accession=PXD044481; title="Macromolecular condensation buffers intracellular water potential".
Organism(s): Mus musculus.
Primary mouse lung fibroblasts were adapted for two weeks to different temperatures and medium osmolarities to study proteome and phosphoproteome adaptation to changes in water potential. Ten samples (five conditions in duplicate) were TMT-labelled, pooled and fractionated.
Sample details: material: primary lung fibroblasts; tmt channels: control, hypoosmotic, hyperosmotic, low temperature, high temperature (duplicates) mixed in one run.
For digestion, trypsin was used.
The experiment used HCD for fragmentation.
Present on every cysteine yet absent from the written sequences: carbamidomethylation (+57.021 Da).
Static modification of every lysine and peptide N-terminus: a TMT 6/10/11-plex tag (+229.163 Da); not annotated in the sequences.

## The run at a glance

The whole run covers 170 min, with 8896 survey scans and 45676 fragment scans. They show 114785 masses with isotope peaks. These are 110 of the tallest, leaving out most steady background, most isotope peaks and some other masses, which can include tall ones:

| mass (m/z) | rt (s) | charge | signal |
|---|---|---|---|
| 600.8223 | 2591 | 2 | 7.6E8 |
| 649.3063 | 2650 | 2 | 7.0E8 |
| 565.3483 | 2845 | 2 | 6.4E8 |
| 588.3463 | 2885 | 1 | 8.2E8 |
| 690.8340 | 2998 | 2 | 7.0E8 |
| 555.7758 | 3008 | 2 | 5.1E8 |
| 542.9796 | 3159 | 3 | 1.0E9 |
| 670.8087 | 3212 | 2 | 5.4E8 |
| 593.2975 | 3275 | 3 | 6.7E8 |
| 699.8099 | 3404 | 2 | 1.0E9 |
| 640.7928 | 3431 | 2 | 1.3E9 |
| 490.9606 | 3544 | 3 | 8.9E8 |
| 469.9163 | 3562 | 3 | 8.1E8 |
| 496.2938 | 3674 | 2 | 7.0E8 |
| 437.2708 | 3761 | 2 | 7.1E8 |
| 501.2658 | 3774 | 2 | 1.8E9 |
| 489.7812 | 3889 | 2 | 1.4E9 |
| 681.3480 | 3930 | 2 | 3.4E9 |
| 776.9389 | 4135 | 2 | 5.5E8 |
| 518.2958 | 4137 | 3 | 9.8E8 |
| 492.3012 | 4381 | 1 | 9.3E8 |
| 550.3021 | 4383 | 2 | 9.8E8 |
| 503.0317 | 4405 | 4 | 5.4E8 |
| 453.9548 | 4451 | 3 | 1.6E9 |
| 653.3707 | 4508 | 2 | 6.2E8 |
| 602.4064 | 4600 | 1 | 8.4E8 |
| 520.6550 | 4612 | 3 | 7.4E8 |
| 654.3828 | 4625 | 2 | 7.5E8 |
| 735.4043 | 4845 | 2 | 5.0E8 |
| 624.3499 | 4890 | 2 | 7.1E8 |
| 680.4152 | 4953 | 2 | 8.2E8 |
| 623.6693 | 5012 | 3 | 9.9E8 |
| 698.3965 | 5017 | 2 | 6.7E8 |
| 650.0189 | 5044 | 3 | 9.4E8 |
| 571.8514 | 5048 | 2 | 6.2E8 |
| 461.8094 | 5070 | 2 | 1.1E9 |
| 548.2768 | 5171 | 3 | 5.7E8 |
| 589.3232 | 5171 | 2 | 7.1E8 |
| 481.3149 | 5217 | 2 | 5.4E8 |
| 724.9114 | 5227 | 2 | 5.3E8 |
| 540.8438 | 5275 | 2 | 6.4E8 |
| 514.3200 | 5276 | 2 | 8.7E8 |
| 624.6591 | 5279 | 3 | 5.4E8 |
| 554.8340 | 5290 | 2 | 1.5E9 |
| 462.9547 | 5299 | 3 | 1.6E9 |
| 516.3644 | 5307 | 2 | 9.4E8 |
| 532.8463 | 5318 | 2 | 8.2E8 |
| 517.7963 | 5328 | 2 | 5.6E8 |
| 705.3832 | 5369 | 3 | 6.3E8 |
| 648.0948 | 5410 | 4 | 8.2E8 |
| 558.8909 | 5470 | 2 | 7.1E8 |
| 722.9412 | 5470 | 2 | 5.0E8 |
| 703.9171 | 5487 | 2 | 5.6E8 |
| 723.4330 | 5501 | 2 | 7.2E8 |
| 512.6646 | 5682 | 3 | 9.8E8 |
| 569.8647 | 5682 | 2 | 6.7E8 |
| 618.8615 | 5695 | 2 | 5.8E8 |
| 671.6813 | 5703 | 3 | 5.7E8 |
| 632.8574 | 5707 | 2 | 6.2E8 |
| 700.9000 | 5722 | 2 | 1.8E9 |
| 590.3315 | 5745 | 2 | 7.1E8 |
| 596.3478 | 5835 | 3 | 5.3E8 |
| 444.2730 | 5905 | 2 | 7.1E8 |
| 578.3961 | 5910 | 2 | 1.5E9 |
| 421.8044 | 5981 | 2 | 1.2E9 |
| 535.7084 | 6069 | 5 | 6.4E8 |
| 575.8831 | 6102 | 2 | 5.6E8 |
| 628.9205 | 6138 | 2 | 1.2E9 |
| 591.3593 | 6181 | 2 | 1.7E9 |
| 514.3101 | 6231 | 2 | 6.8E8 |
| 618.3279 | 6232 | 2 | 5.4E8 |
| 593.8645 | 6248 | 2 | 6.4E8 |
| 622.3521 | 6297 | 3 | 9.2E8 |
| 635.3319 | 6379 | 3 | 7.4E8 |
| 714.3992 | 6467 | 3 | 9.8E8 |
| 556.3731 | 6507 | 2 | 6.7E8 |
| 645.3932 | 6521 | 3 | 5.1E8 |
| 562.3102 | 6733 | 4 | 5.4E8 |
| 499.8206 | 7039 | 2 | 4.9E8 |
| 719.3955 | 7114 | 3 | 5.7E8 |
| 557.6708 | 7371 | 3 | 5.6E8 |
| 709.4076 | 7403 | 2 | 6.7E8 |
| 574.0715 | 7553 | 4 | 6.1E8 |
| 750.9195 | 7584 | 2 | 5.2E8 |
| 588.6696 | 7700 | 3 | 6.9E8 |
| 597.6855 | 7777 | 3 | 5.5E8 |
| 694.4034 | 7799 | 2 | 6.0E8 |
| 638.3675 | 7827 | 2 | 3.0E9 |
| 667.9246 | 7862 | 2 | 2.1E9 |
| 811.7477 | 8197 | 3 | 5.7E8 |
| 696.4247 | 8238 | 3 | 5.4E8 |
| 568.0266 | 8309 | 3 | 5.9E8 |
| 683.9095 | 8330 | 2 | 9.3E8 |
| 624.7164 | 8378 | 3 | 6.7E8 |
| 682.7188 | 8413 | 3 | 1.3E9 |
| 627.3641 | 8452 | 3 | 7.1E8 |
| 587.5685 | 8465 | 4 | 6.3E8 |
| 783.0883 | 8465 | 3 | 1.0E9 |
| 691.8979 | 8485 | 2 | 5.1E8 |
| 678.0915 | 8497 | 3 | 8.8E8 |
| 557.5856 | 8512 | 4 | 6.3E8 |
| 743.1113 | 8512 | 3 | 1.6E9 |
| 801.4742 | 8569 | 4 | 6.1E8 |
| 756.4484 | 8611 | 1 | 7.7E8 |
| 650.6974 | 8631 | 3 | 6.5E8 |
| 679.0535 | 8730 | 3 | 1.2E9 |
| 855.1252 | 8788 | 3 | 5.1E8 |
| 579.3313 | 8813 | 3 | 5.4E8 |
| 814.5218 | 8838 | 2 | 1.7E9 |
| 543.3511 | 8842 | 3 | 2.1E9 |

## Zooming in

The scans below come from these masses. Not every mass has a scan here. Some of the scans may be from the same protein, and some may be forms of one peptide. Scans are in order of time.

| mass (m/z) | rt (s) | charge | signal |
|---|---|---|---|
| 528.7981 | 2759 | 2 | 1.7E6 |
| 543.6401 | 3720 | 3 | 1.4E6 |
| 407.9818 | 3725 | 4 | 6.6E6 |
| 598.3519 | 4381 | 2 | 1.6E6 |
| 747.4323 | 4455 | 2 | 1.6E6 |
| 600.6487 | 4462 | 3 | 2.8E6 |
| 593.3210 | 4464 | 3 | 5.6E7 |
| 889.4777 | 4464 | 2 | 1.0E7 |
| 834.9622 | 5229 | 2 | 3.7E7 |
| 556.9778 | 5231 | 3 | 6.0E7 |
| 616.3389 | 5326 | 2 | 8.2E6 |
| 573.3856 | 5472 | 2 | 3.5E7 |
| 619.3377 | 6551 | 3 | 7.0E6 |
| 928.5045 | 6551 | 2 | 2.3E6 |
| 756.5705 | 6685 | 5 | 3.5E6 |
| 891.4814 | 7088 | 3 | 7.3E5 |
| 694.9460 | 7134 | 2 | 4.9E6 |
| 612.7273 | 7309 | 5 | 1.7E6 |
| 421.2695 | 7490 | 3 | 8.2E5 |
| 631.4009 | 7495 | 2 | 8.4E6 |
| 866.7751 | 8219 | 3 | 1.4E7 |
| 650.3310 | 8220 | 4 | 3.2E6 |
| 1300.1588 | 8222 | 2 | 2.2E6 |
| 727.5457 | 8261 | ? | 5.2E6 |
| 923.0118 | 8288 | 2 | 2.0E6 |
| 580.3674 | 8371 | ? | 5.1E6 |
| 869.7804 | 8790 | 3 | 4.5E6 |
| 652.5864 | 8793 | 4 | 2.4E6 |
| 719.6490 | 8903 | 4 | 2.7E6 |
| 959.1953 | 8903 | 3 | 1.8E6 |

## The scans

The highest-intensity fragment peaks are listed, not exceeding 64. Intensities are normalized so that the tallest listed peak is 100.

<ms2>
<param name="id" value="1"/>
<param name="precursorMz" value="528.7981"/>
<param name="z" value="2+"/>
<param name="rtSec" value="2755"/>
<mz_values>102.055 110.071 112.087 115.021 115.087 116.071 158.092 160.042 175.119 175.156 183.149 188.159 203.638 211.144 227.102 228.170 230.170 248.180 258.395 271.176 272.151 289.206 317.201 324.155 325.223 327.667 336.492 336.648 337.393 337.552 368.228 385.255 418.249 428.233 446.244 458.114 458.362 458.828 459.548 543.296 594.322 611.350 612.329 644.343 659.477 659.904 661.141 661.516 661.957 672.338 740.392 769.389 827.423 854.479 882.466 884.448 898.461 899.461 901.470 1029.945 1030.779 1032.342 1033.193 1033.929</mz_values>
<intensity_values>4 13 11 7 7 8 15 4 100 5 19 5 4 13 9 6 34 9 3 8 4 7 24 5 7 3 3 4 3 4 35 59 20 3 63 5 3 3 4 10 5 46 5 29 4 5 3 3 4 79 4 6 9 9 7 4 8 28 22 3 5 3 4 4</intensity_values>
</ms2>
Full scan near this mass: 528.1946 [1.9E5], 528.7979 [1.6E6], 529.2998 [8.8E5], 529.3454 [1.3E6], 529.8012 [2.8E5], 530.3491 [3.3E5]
Fragment ions: 175.119 = y1, 385.255 = y3, 611.350 = y5, 740.392 = y6, 317.201 = b1, 446.244 = b2, 543.296 = b3, 672.338 = b4, 769.389 = b5, 882.466 = b6, 158.092 = y1-NH3, 271.176 = y2-NH3, 368.228 = y3-NH3, 594.322 = y5-NH3, 428.233 = b2-H2O, 289.206 = a1, 418.249 = a2, 644.343 = a4, 854.479 = a6, 183.149 = int PL-CO, 211.144 = int PL, 227.102 = int EP, 324.155 = int PEP, 102.055 = Imm-E, 112.087 = Imm-R-NH3, 230.170 = intact tag
Possible sequences:
* SEPEPLR (99%)
Protein: PHD finger protein 1 (Phf1, Q9Z1B8)

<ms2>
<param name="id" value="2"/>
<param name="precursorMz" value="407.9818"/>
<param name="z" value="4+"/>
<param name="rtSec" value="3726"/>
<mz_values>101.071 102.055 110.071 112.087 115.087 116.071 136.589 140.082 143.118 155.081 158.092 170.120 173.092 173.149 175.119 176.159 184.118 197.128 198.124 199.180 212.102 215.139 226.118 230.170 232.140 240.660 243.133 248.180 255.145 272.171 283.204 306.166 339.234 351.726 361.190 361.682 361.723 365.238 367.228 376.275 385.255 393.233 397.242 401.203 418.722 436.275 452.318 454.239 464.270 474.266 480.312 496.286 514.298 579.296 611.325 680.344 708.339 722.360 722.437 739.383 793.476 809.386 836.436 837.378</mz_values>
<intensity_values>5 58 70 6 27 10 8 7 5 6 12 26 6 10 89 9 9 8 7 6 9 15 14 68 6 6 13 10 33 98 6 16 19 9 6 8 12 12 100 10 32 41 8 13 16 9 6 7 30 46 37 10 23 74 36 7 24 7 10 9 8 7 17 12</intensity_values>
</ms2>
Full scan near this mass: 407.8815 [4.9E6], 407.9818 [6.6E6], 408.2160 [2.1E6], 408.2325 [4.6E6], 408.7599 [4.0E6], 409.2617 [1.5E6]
Fragment ions: 175.119 = y1, 474.266 = y4, 611.325 = y5, 306.166 = y5++, 739.383 = y6, 836.436 = y7, 418.722 = y7++, 454.239 = y8++, 367.228 = b1, 184.118 = b1++, 480.312 = b2, 240.660 = b2++, 722.437 = b4, 361.723 = b4++, 793.476 = b5, 397.242 = b5++, 158.092 = y1-NH3, 722.360 = y6-NH3, 361.190 = y6-H2O++, 361.682 = y6-NH3++, 339.234 = a1, 452.318 = a2, 198.124 = int PQ-CO, 215.139 = int LE-CO, 226.118 = int PQ, 243.133 = int LE, 101.071 = Imm-Q, 102.055 = Imm-E, 110.071 = Imm-H, 112.087 = Imm-R-NH3, 230.170 = intact tag
Possible sequences:
* HILEAPQHGLER (99%)
Protein: FGFR1 oncogene partner 2 homolog (Fgfr1op2, Q9CRA9)
Probable second peptide in the scan: YADEEIPR (3+), giving 272.171 = y2, 385.255 = y3, 464.270 = b2, 514.298 = y4, 579.296 = b3, 708.339 = b4, 837.378 = b5

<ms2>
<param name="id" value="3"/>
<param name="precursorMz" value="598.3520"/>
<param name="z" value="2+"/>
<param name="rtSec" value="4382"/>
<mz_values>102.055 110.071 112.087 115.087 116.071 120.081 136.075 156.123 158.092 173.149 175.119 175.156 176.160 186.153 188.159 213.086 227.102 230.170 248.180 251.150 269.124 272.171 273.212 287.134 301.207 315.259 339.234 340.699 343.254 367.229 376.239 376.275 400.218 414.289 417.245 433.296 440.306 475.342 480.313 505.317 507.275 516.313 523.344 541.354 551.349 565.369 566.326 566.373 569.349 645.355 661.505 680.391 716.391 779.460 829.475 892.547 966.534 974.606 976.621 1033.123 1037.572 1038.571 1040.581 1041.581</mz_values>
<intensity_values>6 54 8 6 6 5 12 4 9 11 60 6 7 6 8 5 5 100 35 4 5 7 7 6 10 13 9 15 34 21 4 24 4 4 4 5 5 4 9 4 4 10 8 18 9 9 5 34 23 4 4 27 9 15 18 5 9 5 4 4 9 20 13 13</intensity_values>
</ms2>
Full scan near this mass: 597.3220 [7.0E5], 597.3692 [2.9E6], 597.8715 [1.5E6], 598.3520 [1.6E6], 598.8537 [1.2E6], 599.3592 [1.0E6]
Fragment ions: 175.119 = y1, 417.245 = y3, 516.313 = y4, 645.355 = y5, 716.391 = y6, 829.475 = y7, 367.229 = b1, 480.313 = b2, 551.349 = b3, 680.391 = b4, 340.699 = b4++, 779.460 = b5, 892.547 = b6, 158.092 = y1-NH3, 287.134 = y2-NH3, 400.218 = y3-NH3, 339.234 = a1, 102.055 = Imm-E, 110.071 = Imm-H, 112.087 = Imm-R-NH3, 230.170 = intact tag
Possible sequences:
* HLAEVLER (99%)
Protein: E3 ubiquitin-protein ligase BRE1A (Rnf20, Q5DTM8)

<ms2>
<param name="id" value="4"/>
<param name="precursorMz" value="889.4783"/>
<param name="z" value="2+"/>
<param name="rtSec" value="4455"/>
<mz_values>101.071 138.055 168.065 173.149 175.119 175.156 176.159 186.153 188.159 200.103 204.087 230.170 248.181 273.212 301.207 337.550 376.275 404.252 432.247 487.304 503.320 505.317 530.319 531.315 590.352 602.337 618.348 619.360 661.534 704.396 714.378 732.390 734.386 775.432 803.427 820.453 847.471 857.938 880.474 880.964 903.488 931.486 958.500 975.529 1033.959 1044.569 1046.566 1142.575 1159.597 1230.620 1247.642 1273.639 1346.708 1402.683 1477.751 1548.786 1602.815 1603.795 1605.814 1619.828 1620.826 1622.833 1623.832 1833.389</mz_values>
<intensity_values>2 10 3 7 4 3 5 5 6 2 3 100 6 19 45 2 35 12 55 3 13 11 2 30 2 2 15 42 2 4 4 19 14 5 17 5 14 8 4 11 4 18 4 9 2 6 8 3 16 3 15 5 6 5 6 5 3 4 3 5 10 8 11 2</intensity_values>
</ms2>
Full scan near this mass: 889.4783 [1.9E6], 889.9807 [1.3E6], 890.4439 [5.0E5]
Fragment ions: 376.275 = y1, 505.317 = y2, 619.360 = y3, 734.386 = y4, 847.471 = y5, 975.529 = y6, 1046.566 = y7, 1247.642 = y9, 1346.708 = y10, 1477.751 = y11, 301.207 = b1, 432.247 = b2, 531.315 = b3, 618.348 = b4, 732.390 = b5, 803.427 = b6, 931.486 = b7, 1044.569 = b8, 1159.597 = b9, 1273.639 = b10, 1402.683 = b11, 487.304 = y2-H2O, 602.337 = y3-NH3, 958.500 = y6-NH3, 1230.620 = y9-NH3, 714.378 = b5-H2O, 1142.575 = b9-NH3, 273.212 = a1, 404.252 = a2, 503.320 = a3, 590.352 = a4, 704.396 = a5, 775.432 = a6, 903.488 = a7, 880.474 = p-H2O++, 880.964 = p-NH3++, 200.103 = int AQ, 101.071 = Imm-Q, 230.170 = intact tag
Possible sequences:
* AMVSNAQLDNEK (99%)
Protein: Leucine-rich repeat flightless-interacting protein 1 (Lrrfip1, Q3UZ39) (or a close relative)

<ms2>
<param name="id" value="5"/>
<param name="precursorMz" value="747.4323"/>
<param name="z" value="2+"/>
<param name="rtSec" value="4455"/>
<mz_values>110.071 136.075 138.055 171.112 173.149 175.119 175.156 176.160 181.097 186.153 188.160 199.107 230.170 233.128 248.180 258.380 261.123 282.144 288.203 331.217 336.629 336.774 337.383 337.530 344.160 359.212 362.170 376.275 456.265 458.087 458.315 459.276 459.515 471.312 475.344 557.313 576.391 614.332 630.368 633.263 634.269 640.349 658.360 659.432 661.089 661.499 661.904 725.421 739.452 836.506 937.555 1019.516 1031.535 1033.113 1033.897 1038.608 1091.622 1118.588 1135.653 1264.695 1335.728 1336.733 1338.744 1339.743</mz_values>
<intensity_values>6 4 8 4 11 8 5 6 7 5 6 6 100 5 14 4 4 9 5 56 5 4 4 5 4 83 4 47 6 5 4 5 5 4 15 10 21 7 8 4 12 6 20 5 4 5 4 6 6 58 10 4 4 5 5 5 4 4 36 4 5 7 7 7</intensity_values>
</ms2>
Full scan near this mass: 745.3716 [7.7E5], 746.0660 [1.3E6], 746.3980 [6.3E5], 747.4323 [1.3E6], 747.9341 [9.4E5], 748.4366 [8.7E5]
Fragment ions: 376.275 = y1, 475.344 = y2, 576.391 = y3, 739.452 = y4, 836.506 = y5, 937.555 = y6, 1038.608 = y7, 1135.653 = y8, 359.212 = b1, 456.265 = b2, 557.313 = b3, 658.360 = b4, 1019.516 = b7, 1118.588 = b8, 458.315 = y2-NH3, 640.349 = b4-H2O, 331.217 = a1, 630.368 = a4, 171.112 = int PT-CO, 181.097 = int PT-H2O, 199.107 = int PT, 233.128 = int PY-CO, 261.123 = int PY, 344.160 = int TPY-H2O, 362.170 = int TPY, 136.075 = Imm-Y, 230.170 = intact tag
Possible sequences:
* EPTTPYTVK (99%)
Protein: Probable RNA-binding protein 19 (Rbm19, Q8R3C6)

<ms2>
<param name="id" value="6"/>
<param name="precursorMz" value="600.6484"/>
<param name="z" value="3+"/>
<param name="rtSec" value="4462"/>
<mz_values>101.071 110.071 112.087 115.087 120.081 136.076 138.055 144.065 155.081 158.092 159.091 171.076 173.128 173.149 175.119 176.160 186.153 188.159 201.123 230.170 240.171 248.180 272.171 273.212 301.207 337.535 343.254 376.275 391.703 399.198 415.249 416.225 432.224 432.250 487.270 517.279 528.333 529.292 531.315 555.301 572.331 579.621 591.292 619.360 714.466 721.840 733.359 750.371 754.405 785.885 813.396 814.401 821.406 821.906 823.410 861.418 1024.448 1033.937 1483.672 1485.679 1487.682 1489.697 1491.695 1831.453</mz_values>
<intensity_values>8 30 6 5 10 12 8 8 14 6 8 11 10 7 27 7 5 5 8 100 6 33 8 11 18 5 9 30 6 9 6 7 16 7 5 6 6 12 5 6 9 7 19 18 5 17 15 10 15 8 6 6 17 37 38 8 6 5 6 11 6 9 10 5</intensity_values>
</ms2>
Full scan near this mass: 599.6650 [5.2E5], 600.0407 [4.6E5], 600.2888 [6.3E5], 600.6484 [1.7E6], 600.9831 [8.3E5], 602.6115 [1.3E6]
Fragment ions: 376.275 = y1, 619.360 = y3, 750.371 = y11++, 301.207 = b1, 432.250 = b2, 531.315 = b3, 273.212 = a1, 101.071 = Imm-Q, 230.170 = intact tag
Possible sequences:
* AMVSNAQLDNEK + a sodium ion in place of a proton (+21.982 Da) (site open) (40%)
Protein: Leucine-rich repeat flightless-interacting protein 1 (Lrrfip1, Q3UZ39) (or a close relative), if the peptide is right

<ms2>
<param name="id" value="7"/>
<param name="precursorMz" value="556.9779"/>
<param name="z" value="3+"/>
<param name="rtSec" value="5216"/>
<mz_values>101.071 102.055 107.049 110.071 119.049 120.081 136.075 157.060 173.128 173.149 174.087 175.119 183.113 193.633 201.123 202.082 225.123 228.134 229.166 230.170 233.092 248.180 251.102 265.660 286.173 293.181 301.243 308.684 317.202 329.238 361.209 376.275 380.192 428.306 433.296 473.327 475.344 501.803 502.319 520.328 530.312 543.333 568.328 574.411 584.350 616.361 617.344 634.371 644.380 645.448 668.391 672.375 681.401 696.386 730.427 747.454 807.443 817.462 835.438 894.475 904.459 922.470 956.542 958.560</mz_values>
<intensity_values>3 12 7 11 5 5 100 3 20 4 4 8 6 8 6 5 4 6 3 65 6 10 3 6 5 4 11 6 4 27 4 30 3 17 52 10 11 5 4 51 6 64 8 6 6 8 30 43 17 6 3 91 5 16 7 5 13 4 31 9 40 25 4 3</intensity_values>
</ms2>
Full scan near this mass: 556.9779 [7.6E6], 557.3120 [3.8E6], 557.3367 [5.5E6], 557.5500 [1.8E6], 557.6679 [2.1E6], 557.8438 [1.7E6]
Fragment ions: 376.275 = y1, 433.296 = y2, 520.328 = y3, 634.371 = y4, 747.454 = y5, 329.238 = b1, 428.306 = b2, 543.333 = b3, 672.375 = b4, 835.438 = b5, 922.470 = b6, 502.319 = y3-H2O, 616.361 = y4-H2O, 617.344 = y4-NH3, 308.684 = y4-H2O++, 730.427 = y5-NH3, 817.462 = y6-NH3, 904.459 = b6-H2O, 301.243 = a1, 644.380 = a4, 807.443 = a5, 894.475 = a6, 173.128 = int SL-CO, 174.087 = int NS-CO, 183.113 = int SL-H2O, 201.123 = int SL, 202.082 = int NS, 228.134 = int LN, 233.092 = int YS-H2O, 251.102 = int YS, 102.055 = Imm-E, 136.075 = Imm-Y, 230.170 = intact tag
Possible sequences:
* VVDEYSLNSGK (99%)
Protein: Hexokinase-1 (Hk1, P17710)

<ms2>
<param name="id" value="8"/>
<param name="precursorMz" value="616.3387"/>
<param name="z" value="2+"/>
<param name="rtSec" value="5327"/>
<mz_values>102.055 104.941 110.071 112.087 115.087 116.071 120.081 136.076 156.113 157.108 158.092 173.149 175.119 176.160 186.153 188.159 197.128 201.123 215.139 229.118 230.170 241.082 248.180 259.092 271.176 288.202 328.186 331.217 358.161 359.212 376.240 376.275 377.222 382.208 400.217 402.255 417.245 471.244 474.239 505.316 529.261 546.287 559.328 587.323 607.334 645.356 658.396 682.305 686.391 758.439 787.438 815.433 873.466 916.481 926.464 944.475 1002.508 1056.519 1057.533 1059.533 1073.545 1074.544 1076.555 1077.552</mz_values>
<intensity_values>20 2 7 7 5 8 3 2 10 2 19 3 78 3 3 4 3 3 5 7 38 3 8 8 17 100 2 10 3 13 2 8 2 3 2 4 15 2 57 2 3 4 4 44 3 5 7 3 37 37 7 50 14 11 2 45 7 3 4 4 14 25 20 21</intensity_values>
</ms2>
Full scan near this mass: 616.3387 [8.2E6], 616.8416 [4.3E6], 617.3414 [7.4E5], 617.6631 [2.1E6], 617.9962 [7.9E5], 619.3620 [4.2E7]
Fragment ions: 175.119 = y1, 288.202 = y2, 417.245 = y3, 546.287 = y4, 645.356 = y5, 758.439 = y6, 873.466 = y7, 359.212 = b1, 474.239 = b2, 587.323 = b3, 686.391 = b4, 815.433 = b5, 944.475 = b6, 157.108 = y1-H2O, 158.092 = y1-NH3, 271.176 = y2-NH3, 400.217 = y3-NH3, 529.261 = y4-NH3, 926.464 = b6-H2O, 331.217 = a1, 559.328 = a3, 658.396 = a4, 787.438 = a5, 916.481 = a6, 607.334 = p-H2O++, 201.123 = int DL-CO, 229.118 = int DL, 241.082 = int EE-H2O, 259.092 = int EE, 328.186 = int DLV, 358.161 = int VEE, 471.244 = int LVEE, 102.055 = Imm-E, 112.087 = Imm-R-NH3, 230.170 = intact tag
Possible sequences:
* EDLVEEIR (99%)
Protein: Histidine--tRNA ligase, cytoplasmic (Hars1, Q61035)

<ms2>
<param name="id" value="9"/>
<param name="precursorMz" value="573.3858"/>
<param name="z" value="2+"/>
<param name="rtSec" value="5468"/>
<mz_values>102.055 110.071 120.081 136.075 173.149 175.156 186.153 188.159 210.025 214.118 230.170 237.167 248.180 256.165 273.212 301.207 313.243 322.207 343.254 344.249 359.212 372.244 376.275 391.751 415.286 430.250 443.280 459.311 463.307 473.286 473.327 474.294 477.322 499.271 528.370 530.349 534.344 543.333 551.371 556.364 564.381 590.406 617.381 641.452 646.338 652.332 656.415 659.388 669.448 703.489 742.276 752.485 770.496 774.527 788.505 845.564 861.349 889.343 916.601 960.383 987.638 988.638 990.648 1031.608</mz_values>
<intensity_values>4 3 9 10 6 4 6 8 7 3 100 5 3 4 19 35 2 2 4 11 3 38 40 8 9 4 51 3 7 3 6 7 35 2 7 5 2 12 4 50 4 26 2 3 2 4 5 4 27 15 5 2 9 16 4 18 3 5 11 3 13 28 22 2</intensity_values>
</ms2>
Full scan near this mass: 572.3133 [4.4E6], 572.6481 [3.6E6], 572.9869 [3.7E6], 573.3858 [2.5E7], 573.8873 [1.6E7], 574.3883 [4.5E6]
Fragment ions: 376.275 = y1, 477.322 = y2, 590.406 = y3, 703.489 = y4, 774.527 = y5, 845.564 = y6, 301.207 = b1, 372.244 = b2, 443.280 = b3, 556.364 = b4, 669.448 = b5, 770.496 = b6, 459.311 = y2-H2O, 752.485 = b6-H2O, 273.212 = a1, 344.249 = a2, 415.286 = a3, 528.370 = a4, 641.452 = a5, 564.381 = p-H2O++, 256.165 = int AAL, 230.170 = intact tag
Possible sequences:
* AAALLTK (99%)
Protein: UBX domain-containing protein 4 (Ubxn4, Q8VCH8)

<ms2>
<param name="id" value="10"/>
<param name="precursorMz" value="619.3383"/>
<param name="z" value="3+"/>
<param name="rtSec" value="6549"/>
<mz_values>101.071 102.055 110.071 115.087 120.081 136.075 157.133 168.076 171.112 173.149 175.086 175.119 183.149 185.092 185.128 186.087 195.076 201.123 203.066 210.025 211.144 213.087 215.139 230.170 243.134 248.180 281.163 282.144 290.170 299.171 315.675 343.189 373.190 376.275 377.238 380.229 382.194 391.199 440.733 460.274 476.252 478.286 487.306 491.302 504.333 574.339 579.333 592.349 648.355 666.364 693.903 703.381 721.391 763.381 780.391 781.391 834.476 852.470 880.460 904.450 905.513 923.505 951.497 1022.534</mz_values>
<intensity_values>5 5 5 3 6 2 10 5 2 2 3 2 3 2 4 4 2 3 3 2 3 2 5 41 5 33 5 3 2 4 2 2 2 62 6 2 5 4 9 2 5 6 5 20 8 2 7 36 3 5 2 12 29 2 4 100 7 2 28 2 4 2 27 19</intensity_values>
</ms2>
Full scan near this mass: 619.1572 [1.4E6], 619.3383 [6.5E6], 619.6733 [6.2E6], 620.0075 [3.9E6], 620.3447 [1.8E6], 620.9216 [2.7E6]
Fragment ions: 376.275 = y1, 491.302 = y2, 592.349 = y3, 721.391 = y4, 834.476 = y5, 905.513 = y6, 377.238 = b1, 478.286 = b2, 579.333 = b3, 666.364 = b4, 781.391 = b5, 880.460 = b6, 951.497 = b7, 1022.534 = b8, 574.339 = y3-H2O, 703.381 = y4-H2O, 460.274 = b2-H2O, 648.355 = b4-H2O, 763.381 = b5-H2O, 852.470 = a6, 923.505 = a7, 157.133 = int AI-CO, 171.112 = int VA, 185.128 = int AI, 203.066 = int SD, 215.139 = int IE-CO, 243.134 = int IE, 102.055 = Imm-E, 120.081 = Imm-F, 230.170 = intact tag
Possible sequences:
* FTTSDVAAIETDK (99%)
Protein: Hexokinase-1 (Hk1, P17710)

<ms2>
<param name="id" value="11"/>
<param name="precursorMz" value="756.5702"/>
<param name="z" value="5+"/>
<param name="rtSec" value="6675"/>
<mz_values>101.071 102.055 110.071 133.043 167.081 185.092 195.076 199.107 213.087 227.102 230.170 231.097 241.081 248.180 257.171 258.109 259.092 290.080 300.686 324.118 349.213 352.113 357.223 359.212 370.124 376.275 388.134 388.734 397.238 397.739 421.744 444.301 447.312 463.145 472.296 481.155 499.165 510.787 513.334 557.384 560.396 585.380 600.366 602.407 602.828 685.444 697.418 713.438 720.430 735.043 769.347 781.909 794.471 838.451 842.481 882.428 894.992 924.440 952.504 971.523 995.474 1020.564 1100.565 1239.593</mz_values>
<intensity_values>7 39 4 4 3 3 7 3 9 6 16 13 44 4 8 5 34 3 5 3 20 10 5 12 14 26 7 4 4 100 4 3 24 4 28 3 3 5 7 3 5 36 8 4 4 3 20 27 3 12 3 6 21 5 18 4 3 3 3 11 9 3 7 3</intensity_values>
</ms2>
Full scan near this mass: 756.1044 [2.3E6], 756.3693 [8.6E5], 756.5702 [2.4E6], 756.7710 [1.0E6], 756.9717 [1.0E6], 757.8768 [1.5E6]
Fragment ions: 376.275 = y1, 513.334 = y2, 257.171 = y2++, 600.366 = y3, 300.686 = y3++, 697.418 = y4, 349.213 = y4++, 794.471 = y5, 397.739 = y5++, 1020.564 = y7, 510.787 = y7++, 602.828 = y9++, 781.909 = y12++, 838.451 = y13++, 894.992 = y14++, 952.504 = y15++, 359.212 = b1, 472.296 = b2, 585.380 = b3, 713.438 = b4, 842.481 = b5, 971.523 = b6, 1100.565 = b7, 388.734 = y5-H2O++, 444.301 = a2, 557.384 = a3, 685.444 = a4, 167.081 = int PS-H2O, 185.092 = int PS, 199.107 = int PE-CO, 213.087 = int DP, 227.102 = int PE, 231.097 = int EE-CO, 241.081 = int EE-H2O, 258.109 = int QE, 259.092 = int EE, 357.223 = int LSR, 370.124 = int EEE-H2O, 388.134 = int EEE, 101.071 = Imm-Q, 102.055 = Imm-E, 110.071 = Imm-H, 230.170 = intact tag
Possible sequences:
* ELLQEEEEEEEEEDILSRDPSPEPPSHK via the M+1 peak (90%)

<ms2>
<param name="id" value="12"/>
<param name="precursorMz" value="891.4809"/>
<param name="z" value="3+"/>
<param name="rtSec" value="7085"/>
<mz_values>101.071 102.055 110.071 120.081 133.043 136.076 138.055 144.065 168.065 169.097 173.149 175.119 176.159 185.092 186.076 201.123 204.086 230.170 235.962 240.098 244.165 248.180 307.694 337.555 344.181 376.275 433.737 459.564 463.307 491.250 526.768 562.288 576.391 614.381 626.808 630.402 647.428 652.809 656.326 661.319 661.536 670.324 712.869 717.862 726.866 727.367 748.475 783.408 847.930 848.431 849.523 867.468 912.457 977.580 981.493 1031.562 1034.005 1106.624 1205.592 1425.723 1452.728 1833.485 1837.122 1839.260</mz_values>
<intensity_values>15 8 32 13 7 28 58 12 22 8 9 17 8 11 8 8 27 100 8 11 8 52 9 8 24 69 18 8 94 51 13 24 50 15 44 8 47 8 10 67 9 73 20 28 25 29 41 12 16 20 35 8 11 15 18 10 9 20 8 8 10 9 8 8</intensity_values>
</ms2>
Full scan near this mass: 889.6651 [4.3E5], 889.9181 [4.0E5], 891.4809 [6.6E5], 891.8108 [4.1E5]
Fragment ions: 376.275 = y1, 463.307 = y2, 576.391 = y3, 647.428 = y4, 748.475 = y5, 849.523 = y6, 977.580 = y7, 1106.624 = y8, 614.381 = b3, 307.694 = b3++, 433.737 = b5++, 981.493 = b6, 491.250 = b6++, 526.768 = b7++, 562.288 = b8++, 626.808 = b9++, 670.324 = b10++, 1452.728 = b11, 726.866 = b11++, 783.408 = b12++, 847.930 = b13++, 630.402 = y4-NH3, 661.319 = b10-H2O++, 717.862 = b11-H2O++, 201.123 = int SL, 101.071 = Imm-Q, 102.055 = Imm-E, 110.071 = Imm-H, 230.170 = intact tag, 727.367 = b11++ iso1, 848.431 = b13++ iso1
Possible sequences:
* LRDHDDAAESLIEQTTALSK via the M+1 peak (99%)
Protein: FGFR1 oncogene partner 2 homolog (Fgfr1op2, Q9CRA9)

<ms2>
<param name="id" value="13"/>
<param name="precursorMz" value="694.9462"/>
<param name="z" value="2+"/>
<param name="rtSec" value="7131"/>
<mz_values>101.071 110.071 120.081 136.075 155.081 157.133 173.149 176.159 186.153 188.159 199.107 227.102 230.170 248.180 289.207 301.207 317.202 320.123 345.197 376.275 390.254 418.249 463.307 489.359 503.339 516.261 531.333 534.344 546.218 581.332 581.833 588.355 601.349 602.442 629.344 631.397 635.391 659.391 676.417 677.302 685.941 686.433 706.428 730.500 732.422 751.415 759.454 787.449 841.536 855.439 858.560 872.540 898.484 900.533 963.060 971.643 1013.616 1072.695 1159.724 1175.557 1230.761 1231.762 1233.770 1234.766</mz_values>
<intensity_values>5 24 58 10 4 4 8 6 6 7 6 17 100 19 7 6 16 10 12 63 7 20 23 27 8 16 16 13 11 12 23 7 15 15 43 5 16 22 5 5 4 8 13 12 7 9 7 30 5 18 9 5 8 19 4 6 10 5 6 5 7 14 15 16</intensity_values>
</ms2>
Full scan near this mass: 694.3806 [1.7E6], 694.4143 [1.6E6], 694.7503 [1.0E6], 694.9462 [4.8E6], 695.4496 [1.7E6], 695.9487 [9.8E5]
Fragment ions: 376.275 = y1, 489.359 = y2, 602.442 = y3, 730.500 = y4, 858.560 = y5, 971.643 = y6, 1072.695 = y7, 317.202 = b1, 418.249 = b2, 531.333 = b3, 659.391 = b4, 787.449 = b5, 900.533 = b6, 1013.616 = b7, 841.536 = y5-NH3, 289.207 = a1, 390.254 = a2, 503.339 = a3, 631.397 = a4, 759.454 = a5, 872.540 = a6, 685.941 = p-H2O++, 686.433 = p-NH3++, 101.071 = Imm-Q, 230.170 = intact tag
Possible sequences:
* STLQQLLK (99%)
Protein: Condensin complex subunit 1 (Ncapd2, Q8K2Z4)

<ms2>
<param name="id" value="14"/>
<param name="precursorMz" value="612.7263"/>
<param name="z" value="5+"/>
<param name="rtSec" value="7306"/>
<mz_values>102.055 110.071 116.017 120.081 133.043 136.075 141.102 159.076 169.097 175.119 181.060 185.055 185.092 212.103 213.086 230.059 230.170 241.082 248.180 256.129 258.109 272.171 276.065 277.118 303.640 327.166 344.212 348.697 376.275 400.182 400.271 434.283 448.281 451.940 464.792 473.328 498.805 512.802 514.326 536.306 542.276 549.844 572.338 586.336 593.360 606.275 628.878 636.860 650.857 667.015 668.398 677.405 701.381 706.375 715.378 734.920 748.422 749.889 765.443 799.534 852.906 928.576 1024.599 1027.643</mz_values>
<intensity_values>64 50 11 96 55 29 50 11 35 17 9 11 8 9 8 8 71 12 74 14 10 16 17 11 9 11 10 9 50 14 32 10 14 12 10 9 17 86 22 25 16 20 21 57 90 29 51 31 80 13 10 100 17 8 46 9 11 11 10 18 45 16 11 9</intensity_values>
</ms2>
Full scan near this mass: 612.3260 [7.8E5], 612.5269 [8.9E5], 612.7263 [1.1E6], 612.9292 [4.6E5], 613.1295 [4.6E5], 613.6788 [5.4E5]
Fragment ions: 175.119 = y1, 272.171 = y2, 799.534 = y5, 400.271 = y5++, 928.576 = y6, 464.792 = y6++, 1027.643 = y7, 514.326 = y7++, 549.844 = y8++, 593.360 = y9++, 628.878 = y10++, 677.405 = y11++, 451.940 = y11+++, 734.920 = y12++, 448.281 = b6++, 1024.599 = b7, 512.802 = b7++, 586.336 = b8++, 650.857 = b9++, 715.378 = b10++, 852.906 = b12++, 668.398 = y11-H2O++, 765.443 = b5-NH3, 706.375 = b10-H2O++, 141.102 = int PA-CO, 159.076 = int AS, 169.097 = int PA, 185.092 = int DP-CO, 213.086 = int DP, 256.129 = int PAS, 276.065 = int CD, 277.118 = int EF, 327.166 = int PASA, 102.055 = Imm-E, 120.081 = Imm-F, 133.043 = Imm-C(cam), 230.170 = intact tag
Possible sequences:
* ERPGLIEFEECDPASAVEGIKPR via the M+2 peak (98%)
Protein: F-BAR domain only protein 2 (Fcho2, Q3UQN2)

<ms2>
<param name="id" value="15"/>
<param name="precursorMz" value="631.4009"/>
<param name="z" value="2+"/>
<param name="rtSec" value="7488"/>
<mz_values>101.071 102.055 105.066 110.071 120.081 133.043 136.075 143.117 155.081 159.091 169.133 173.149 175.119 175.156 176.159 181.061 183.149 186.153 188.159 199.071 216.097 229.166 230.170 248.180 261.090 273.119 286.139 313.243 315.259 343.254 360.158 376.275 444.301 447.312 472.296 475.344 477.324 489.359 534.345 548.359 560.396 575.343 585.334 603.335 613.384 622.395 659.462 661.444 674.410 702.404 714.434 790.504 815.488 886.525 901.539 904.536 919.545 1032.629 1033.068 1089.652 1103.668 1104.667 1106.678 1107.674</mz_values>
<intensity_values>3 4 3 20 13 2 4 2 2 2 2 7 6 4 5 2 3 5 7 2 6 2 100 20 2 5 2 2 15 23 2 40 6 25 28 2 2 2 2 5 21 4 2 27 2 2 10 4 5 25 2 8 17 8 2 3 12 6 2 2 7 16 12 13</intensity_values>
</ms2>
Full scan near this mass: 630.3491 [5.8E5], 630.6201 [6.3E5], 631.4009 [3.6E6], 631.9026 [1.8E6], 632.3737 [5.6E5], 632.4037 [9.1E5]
Fragment ions: 376.275 = y1, 447.312 = y2, 560.396 = y3, 659.462 = y4, 790.504 = y5, 919.545 = y6, 343.254 = b1, 472.296 = b2, 603.335 = b3, 702.404 = b4, 815.488 = b5, 886.525 = b6, 901.539 = y6-H2O, 315.259 = a1, 444.301 = a2, 575.343 = a3, 674.410 = a4, 622.395 = p-H2O++, 261.090 = int EM, 360.158 = int EMV, 102.055 = Imm-E, 230.170 = intact tag
Possible sequences:
* LEMVLAK (99%)
Protein: Isoform 2 of CLIP-associating protein 2 (Clasp2, Q8BRT1-5) (or a close relative)

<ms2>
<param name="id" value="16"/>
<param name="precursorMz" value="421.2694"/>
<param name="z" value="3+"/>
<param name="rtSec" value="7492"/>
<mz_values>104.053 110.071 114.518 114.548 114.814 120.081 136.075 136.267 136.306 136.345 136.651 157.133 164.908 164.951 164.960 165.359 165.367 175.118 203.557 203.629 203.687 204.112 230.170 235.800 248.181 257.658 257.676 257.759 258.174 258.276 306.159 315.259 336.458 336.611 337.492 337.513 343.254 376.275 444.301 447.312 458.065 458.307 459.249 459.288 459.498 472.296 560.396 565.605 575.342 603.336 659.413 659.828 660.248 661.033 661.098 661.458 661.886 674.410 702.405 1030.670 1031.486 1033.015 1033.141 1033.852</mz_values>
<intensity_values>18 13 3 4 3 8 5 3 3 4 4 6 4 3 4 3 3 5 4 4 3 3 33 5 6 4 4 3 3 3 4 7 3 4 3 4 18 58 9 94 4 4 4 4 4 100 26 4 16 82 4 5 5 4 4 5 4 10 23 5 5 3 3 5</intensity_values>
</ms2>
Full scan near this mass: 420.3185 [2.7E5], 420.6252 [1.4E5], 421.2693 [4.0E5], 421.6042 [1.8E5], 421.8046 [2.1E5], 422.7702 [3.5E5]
The same neutral mass as scan 15, at another charge and at about the same time. Recurring here: that scan's b1, b2, b3, b4, y1, y2 and y3.
Fragment ions: 376.275 = y1, 447.312 = y2, 560.396 = y3, 343.254 = b1, 472.296 = b2, 603.336 = b3, 702.405 = b4, 315.259 = a1, 444.301 = a2, 575.342 = a3, 674.410 = a4, 104.053 = Imm-M, 230.170 = intact tag
Possible sequences:
* LEMVLAK (98%)
Protein: Isoform 2 of CLIP-associating protein 2 (Clasp2, Q8BRT1-5) (or a close relative)

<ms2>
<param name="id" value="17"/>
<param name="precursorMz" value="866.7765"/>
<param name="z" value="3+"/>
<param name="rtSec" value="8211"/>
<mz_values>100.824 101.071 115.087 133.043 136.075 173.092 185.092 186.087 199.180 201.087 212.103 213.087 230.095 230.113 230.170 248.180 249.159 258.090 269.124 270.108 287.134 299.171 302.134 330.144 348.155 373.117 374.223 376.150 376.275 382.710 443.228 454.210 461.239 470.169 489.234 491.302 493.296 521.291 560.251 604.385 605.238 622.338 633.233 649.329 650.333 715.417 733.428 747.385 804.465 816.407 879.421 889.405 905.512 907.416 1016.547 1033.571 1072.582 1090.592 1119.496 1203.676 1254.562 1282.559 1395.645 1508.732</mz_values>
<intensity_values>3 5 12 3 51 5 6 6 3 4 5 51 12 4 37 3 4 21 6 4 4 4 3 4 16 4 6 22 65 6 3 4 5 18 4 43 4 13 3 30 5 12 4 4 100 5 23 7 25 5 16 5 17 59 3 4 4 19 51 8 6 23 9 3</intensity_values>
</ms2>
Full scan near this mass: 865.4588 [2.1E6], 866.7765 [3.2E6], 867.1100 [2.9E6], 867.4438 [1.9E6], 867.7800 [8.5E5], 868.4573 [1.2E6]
Fragment ions: 376.275 = y1, 491.302 = y2, 604.385 = y3, 733.428 = y4, 804.465 = y5, 905.512 = y6, 1033.571 = y7, 1090.592 = y8, 1203.676 = y9, 374.223 = b2, 521.291 = b3, 650.333 = b4, 747.385 = b5, 907.416 = b6, 1119.496 = b8, 1282.559 = b9, 1395.645 = b10, 1508.732 = b11, 715.417 = y4-H2O, 1016.547 = y7-NH3, 1072.582 = y8-H2O, 889.405 = b6-H2O, 493.296 = a3, 622.338 = a4, 879.421 = a6, 1254.562 = a9, 173.092 = int TA, 185.092 = int PD-CO, 186.087 = int GQ, 201.087 = int AE, 212.103 = int QT-H2O, 213.087 = int PD, 230.095 = int PC-CO, 230.113 = int QT, 258.090 = int PC, 269.124 = int GQT-H2O, 287.134 = int GQT, 299.171 = int LGQ, 302.134 = int TAE, 373.117 = int CPD, 376.150 = int PDY, 470.169 = int PCPD, 489.234 = int PDYI, 633.233 = int PCPDY, 101.071 = Imm-Q, 133.043 = Imm-C(cam), 136.075 = Imm-Y, 230.170 = intact tag
Possible sequences:
* GSFEPCPDYILGQTAEIDK (99%)
Protein: Leucine-rich repeat flightless-interacting protein 1 (Lrrfip1, Q3UZ39)

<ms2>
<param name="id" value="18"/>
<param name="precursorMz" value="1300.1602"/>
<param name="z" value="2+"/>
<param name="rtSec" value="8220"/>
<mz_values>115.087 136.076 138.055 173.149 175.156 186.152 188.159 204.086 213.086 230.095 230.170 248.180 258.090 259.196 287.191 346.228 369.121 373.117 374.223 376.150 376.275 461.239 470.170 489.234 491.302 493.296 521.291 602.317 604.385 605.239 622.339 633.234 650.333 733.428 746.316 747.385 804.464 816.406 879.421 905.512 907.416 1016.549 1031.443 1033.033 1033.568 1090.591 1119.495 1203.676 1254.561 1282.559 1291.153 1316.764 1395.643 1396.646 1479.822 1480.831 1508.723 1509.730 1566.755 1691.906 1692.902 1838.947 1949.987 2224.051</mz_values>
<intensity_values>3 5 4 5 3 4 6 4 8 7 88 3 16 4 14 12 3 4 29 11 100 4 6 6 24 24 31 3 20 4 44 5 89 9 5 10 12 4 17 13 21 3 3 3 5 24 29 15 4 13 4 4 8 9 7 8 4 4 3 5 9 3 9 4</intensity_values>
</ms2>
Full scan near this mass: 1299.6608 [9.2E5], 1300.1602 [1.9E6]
Fragment ions: 376.275 = y1, 491.302 = y2, 604.385 = y3, 733.428 = y4, 804.464 = y5, 905.512 = y6, 1033.568 = y7, 1090.591 = y8, 1203.676 = y9, 1316.764 = y10, 1479.822 = y11, 1691.906 = y13, 287.191 = b1, 374.223 = b2, 521.291 = b3, 650.333 = b4, 747.385 = b5, 907.416 = b6, 1119.495 = b8, 1282.559 = b9, 1395.643 = b10, 1508.723 = b11, 1016.549 = y7-NH3, 259.196 = a1, 346.228 = a2, 493.296 = a3, 622.339 = a4, 879.421 = a6, 1254.561 = a9, 1291.153 = p-NH3++, 213.086 = int PD, 230.095 = int PC-CO, 258.090 = int PC, 373.117 = int CPD, 376.150 = int PDY, 470.170 = int PCPD, 489.234 = int PDYI, 602.317 = int PDYIL, 633.234 = int PCPDY, 746.316 = int PCPDYI, 136.076 = Imm-Y, 230.170 = intact tag, 1396.646 = b10 iso1, 1480.831 = y11 iso1, 1509.730 = b11 iso1, 1692.902 = y13 iso1
Possible sequences:
* GSFEPCPDYILGQTAEIDK via the M+1 peak (99%)
Protein: Leucine-rich repeat flightless-interacting protein 1 (Lrrfip1, Q3UZ39)

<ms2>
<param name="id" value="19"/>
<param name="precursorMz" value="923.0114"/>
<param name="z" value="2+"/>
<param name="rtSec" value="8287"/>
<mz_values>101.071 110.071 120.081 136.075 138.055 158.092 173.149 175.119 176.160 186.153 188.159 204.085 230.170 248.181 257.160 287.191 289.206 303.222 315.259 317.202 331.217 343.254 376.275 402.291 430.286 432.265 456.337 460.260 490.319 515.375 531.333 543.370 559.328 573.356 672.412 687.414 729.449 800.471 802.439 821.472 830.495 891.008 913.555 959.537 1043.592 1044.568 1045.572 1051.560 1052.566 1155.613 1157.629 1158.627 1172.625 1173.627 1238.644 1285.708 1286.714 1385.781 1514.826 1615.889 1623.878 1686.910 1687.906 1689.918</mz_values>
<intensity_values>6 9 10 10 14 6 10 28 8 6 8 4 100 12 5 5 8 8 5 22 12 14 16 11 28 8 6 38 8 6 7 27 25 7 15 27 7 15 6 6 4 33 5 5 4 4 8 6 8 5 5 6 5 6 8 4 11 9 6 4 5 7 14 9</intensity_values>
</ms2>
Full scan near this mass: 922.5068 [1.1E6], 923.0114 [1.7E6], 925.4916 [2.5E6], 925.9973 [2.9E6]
Fragment ions: 175.119 = y1, 687.414 = y6, 802.439 = y7, 1044.568 = y9, 1172.625 = y10, 1285.708 = y11, 331.217 = b1, 460.260 = b2, 559.328 = b3, 672.412 = b4, 800.471 = b5, 913.555 = b6, 1157.629 = b8, 158.092 = y1-NH3, 257.160 = y2-NH3, 303.222 = a1, 432.265 = a2, 531.333 = a3, 101.071 = Imm-Q, 230.170 = intact tag, 1045.572 = y9 iso1, 1158.627 = b8 iso1, 1173.627 = y10 iso1, 1286.714 = y11 iso1
Possible sequences:
* TEVIQLEDTLAQVR via the M+1 peak (90%)
Protein: E3 ubiquitin-protein ligase BRE1A (Rnf20, Q5DTM8) (or a close relative)

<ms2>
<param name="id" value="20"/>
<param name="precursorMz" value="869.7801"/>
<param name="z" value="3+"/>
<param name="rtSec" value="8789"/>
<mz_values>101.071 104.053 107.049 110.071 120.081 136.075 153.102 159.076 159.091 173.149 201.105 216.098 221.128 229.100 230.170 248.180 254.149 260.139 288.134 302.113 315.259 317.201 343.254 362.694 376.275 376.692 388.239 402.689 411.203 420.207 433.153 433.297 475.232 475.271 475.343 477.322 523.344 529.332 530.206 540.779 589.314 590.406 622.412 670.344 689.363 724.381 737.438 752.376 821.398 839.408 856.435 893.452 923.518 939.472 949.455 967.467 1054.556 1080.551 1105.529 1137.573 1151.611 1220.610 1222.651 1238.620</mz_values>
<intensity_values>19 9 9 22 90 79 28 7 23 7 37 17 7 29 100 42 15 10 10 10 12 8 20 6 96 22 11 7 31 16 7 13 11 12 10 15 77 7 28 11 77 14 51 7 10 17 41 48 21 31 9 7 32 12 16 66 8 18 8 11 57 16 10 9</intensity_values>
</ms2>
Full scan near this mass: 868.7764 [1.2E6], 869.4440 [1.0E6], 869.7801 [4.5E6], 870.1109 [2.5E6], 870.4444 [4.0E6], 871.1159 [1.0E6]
Fragment ions: 376.275 = y1, 523.344 = y2, 622.412 = y3, 737.438 = y4, 923.518 = y5, 1054.556 = y6, 1151.611 = y7, 1222.651 = y8, 317.201 = b1, 388.239 = b2, 475.271 = b3, 589.314 = b4, 752.376 = b5, 839.408 = b6, 967.467 = b7, 1080.551 = b8, 1137.573 = b9, 1238.620 = b10, 821.398 = b6-H2O, 949.455 = b7-H2O, 1220.610 = b10-H2O, 724.381 = a5, 939.472 = a7, 159.076 = int AS, 201.105 = int PM-CO, 216.098 = int SQ, 229.100 = int PM, 302.113 = int WD, 433.153 = int MWD, 530.206 = int PMWD, 101.071 = Imm-Q, 104.053 = Imm-M, 120.081 = Imm-F, 136.075 = Imm-Y, 159.091 = Imm-W, 230.170 = intact tag
Possible sequences:
* SASNYSQLGTFAPMWDVFK (99%)
Protein: F-BAR domain only protein 2 (Fcho2, Q3UQN2)

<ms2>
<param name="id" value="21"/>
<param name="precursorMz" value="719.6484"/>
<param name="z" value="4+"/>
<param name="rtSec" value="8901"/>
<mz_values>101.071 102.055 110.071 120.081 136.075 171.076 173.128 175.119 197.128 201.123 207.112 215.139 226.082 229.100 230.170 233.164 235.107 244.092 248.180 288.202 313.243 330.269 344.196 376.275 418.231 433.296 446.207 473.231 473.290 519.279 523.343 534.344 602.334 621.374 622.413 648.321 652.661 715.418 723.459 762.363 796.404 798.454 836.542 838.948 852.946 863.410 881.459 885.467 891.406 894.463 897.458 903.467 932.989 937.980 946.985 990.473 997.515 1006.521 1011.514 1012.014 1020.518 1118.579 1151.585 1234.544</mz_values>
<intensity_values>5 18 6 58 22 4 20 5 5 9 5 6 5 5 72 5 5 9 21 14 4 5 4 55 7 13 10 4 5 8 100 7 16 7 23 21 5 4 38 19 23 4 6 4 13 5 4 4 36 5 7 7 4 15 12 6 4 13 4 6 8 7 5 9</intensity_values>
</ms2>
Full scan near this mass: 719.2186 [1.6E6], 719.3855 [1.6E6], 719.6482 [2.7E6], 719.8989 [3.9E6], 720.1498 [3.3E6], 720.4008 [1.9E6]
Fragment ions: 376.275 = y1, 523.343 = y2, 622.413 = y3, 723.459 = y4, 836.542 = y5, 418.231 = b2, 519.279 = b3, 648.321 = b4, 762.363 = b5, 891.406 = b6, 990.473 = b7, 1234.544 = b9, 796.404 = b10++, 852.946 = b11++, 903.467 = b12++, 946.985 = b13++, 1020.518 = b14++, 894.463 = b12-H2O++, 937.980 = b13-H2O++, 1011.514 = b14-H2O++, 1012.014 = b14-NH3++, 1118.579 = b16-H2O++, 863.410 = a6, 173.128 = int TV-CO, 197.128 = int LT-H2O, 201.123 = int TV, 207.112 = int SF-CO, 215.139 = int LT, 226.082 = int EN-H2O, 235.107 = int SF, 244.092 = int EN, 473.290 = int DK, 602.334 = int EDK, 715.418 = int EDKL, 102.055 = Imm-E, 120.081 = Imm-F, 230.170 = intact tag
Possible sequences:
* GMTENEVEDKLTSFITVFK (99%)
Protein: Cullin-2 (Cul2, Q9D4H8)

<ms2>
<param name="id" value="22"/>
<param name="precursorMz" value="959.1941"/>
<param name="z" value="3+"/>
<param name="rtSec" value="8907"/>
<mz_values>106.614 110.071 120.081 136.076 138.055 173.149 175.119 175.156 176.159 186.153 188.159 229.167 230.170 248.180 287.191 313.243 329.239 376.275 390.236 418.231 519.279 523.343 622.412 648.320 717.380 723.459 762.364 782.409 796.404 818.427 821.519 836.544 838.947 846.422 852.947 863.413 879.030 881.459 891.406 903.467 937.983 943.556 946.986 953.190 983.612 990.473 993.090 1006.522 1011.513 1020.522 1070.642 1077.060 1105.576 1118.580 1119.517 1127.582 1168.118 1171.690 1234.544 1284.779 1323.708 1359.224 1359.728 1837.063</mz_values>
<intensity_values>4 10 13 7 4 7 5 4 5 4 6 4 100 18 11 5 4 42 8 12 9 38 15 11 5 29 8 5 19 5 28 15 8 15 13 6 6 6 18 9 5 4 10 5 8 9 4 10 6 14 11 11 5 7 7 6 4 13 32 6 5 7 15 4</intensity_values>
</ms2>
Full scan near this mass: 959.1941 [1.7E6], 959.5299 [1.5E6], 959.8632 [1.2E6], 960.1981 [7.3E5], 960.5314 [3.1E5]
The same neutral mass as scan 21, in a different charge state and at about the same time. Shared peaks include that scan's b12++, b13++, b14++, y1, y2, y3, y4 and y5.
Fragment ions: 376.275 = y1, 523.343 = y2, 622.412 = y3, 723.459 = y4, 836.544 = y5, 983.612 = y6, 1070.642 = y7, 1171.690 = y8, 1284.779 = y9, 821.519 = y10++, 879.030 = y11++, 943.556 = y12++, 993.090 = y13++, 287.191 = b1, 418.231 = b2, 519.279 = b3, 648.320 = b4, 762.364 = b5, 891.406 = b6, 990.473 = b7, 1119.517 = b8, 1234.544 = b9, 796.404 = b10++, 852.947 = b11++, 903.467 = b12++, 946.986 = b13++, 1020.522 = b14++, 1077.060 = b15++, 1127.582 = b16++, 937.983 = b13-H2O++, 1011.513 = b14-H2O++, 1118.580 = b16-H2O++, 1168.118 = b17-H2O++, 390.236 = a2, 863.413 = a6, 953.190 = p-H2O+++, 120.081 = Imm-F, 230.170 = intact tag
Possible sequences:
* GMTENEVEDKLTSFITVFK (99%)
Protein: Cullin-2 (Cul2, Q9D4H8)

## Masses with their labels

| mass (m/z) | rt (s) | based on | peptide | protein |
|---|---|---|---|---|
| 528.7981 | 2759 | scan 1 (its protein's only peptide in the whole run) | SEPEPLR | Phf1 (rests on one peptide) |
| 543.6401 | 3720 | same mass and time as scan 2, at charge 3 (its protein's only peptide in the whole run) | HILEAPQHGLER | Fgfr1op2 (rests on one peptide) |
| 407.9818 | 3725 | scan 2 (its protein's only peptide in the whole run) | HILEAPQHGLER | Fgfr1op2 (rests on one peptide) |
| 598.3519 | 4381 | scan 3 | HLAEVLER | Rnf20 |
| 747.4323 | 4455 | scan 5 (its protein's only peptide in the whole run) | EPTTPYTVK | Rbm19 (rests on one peptide) |
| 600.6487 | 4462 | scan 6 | AMVSNAQLDNEK with a sodium ion in place of a proton (+21.982 Da); the site is not settled (only a guess) | Lrrfip1 (or a close relative), if the peptide is right |
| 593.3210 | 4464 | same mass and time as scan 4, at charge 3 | AMVSNAQLDNEK | Lrrfip1 (or a close relative) |
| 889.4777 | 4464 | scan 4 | AMVSNAQLDNEK | Lrrfip1 (or a close relative) |
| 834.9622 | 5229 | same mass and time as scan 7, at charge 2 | VVDEYSLNSGK | Hk1 |
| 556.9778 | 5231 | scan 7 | VVDEYSLNSGK | Hk1 |
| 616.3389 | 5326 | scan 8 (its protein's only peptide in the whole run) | EDLVEEIR | Hars1 (rests on one peptide) |
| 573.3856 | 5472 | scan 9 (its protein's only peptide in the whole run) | AAALLTK | Ubxn4 (rests on one peptide) |
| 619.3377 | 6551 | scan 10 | FTTSDVAAIETDK | Hk1 |
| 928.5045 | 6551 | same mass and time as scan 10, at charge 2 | FTTSDVAAIETDK | Hk1 |
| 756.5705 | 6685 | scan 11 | ELLQEEEEEEEEEDILSRDPSPEPPSHK via the M+1 peak | - |
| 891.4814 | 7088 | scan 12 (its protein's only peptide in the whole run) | LRDHDDAAESLIEQTTALSK via the M+1 peak | Fgfr1op2 (rests on one peptide) |
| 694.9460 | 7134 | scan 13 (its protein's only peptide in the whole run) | STLQQLLK | Ncapd2 (rests on one peptide) |
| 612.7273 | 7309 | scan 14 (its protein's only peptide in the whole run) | ERPGLIEFEECDPASAVEGIKPR via the M+2 peak | Fcho2 (rests on one peptide) |
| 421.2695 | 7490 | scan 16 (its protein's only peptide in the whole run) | LEMVLAK | Clasp2 (or a close relative) (rests on one peptide) |
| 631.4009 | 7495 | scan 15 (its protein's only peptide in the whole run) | LEMVLAK | Clasp2 (or a close relative) (rests on one peptide) |
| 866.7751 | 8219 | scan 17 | GSFEPCPDYILGQTAEIDK | Lrrfip1 |
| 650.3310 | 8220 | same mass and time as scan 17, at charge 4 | GSFEPCPDYILGQTAEIDK | Lrrfip1 |
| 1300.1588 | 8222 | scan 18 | GSFEPCPDYILGQTAEIDK via the M+1 peak | Lrrfip1 |
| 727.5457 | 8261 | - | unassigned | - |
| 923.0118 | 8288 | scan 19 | TEVIQLEDTLAQVR via the M+1 peak | Rnf20 (or a close relative) |
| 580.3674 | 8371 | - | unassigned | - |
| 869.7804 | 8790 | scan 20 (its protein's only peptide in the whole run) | SASNYSQLGTFAPMWDVFK | Fcho2 (rests on one peptide) |
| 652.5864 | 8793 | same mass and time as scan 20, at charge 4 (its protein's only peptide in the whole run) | SASNYSQLGTFAPMWDVFK | Fcho2 (rests on one peptide) |
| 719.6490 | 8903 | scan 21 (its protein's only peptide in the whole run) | GMTENEVEDKLTSFITVFK | Cul2 (rests on one peptide) |
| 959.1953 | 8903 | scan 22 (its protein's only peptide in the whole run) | GMTENEVEDKLTSFITVFK | Cul2 (rests on one peptide) |

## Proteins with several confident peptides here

- Scans 2 and 12: 2 peptides of FGFR1 oncogene partner 2 homolog (Fgfr1op2, Q9CRA9). These scans cover residues 19-38 and 151-162 of its 253 residues.
- Scans 3 and 19: 2 peptides of E3 ubiquitin-protein ligase BRE1A (Rnf20, Q5DTM8). These scans cover residues 291-298 and 436-449 of its 973 residues. 1 of the peptides could also come from a close relative.
- Scans 4, 17 and 18: 2 peptides of Leucine-rich repeat flightless-interacting protein 1 (Lrrfip1, Q3UZ39). These scans cover residues 118-129 and 376-394 of its 729 residues. 1 of the peptides could also come from a close relative. Scan 6 may belong here too.
- Scans 7 and 10: 2 peptides of Hexokinase-1 (Hk1, P17710). These scans cover residues 390-402 and 784-794 of its 974 residues.
- Scans 14 and 20: 2 peptides of F-BAR domain only protein 2 (Fcho2, Q3UQN2). These scans cover residues 59-77 and 263-285 of its 809 residues.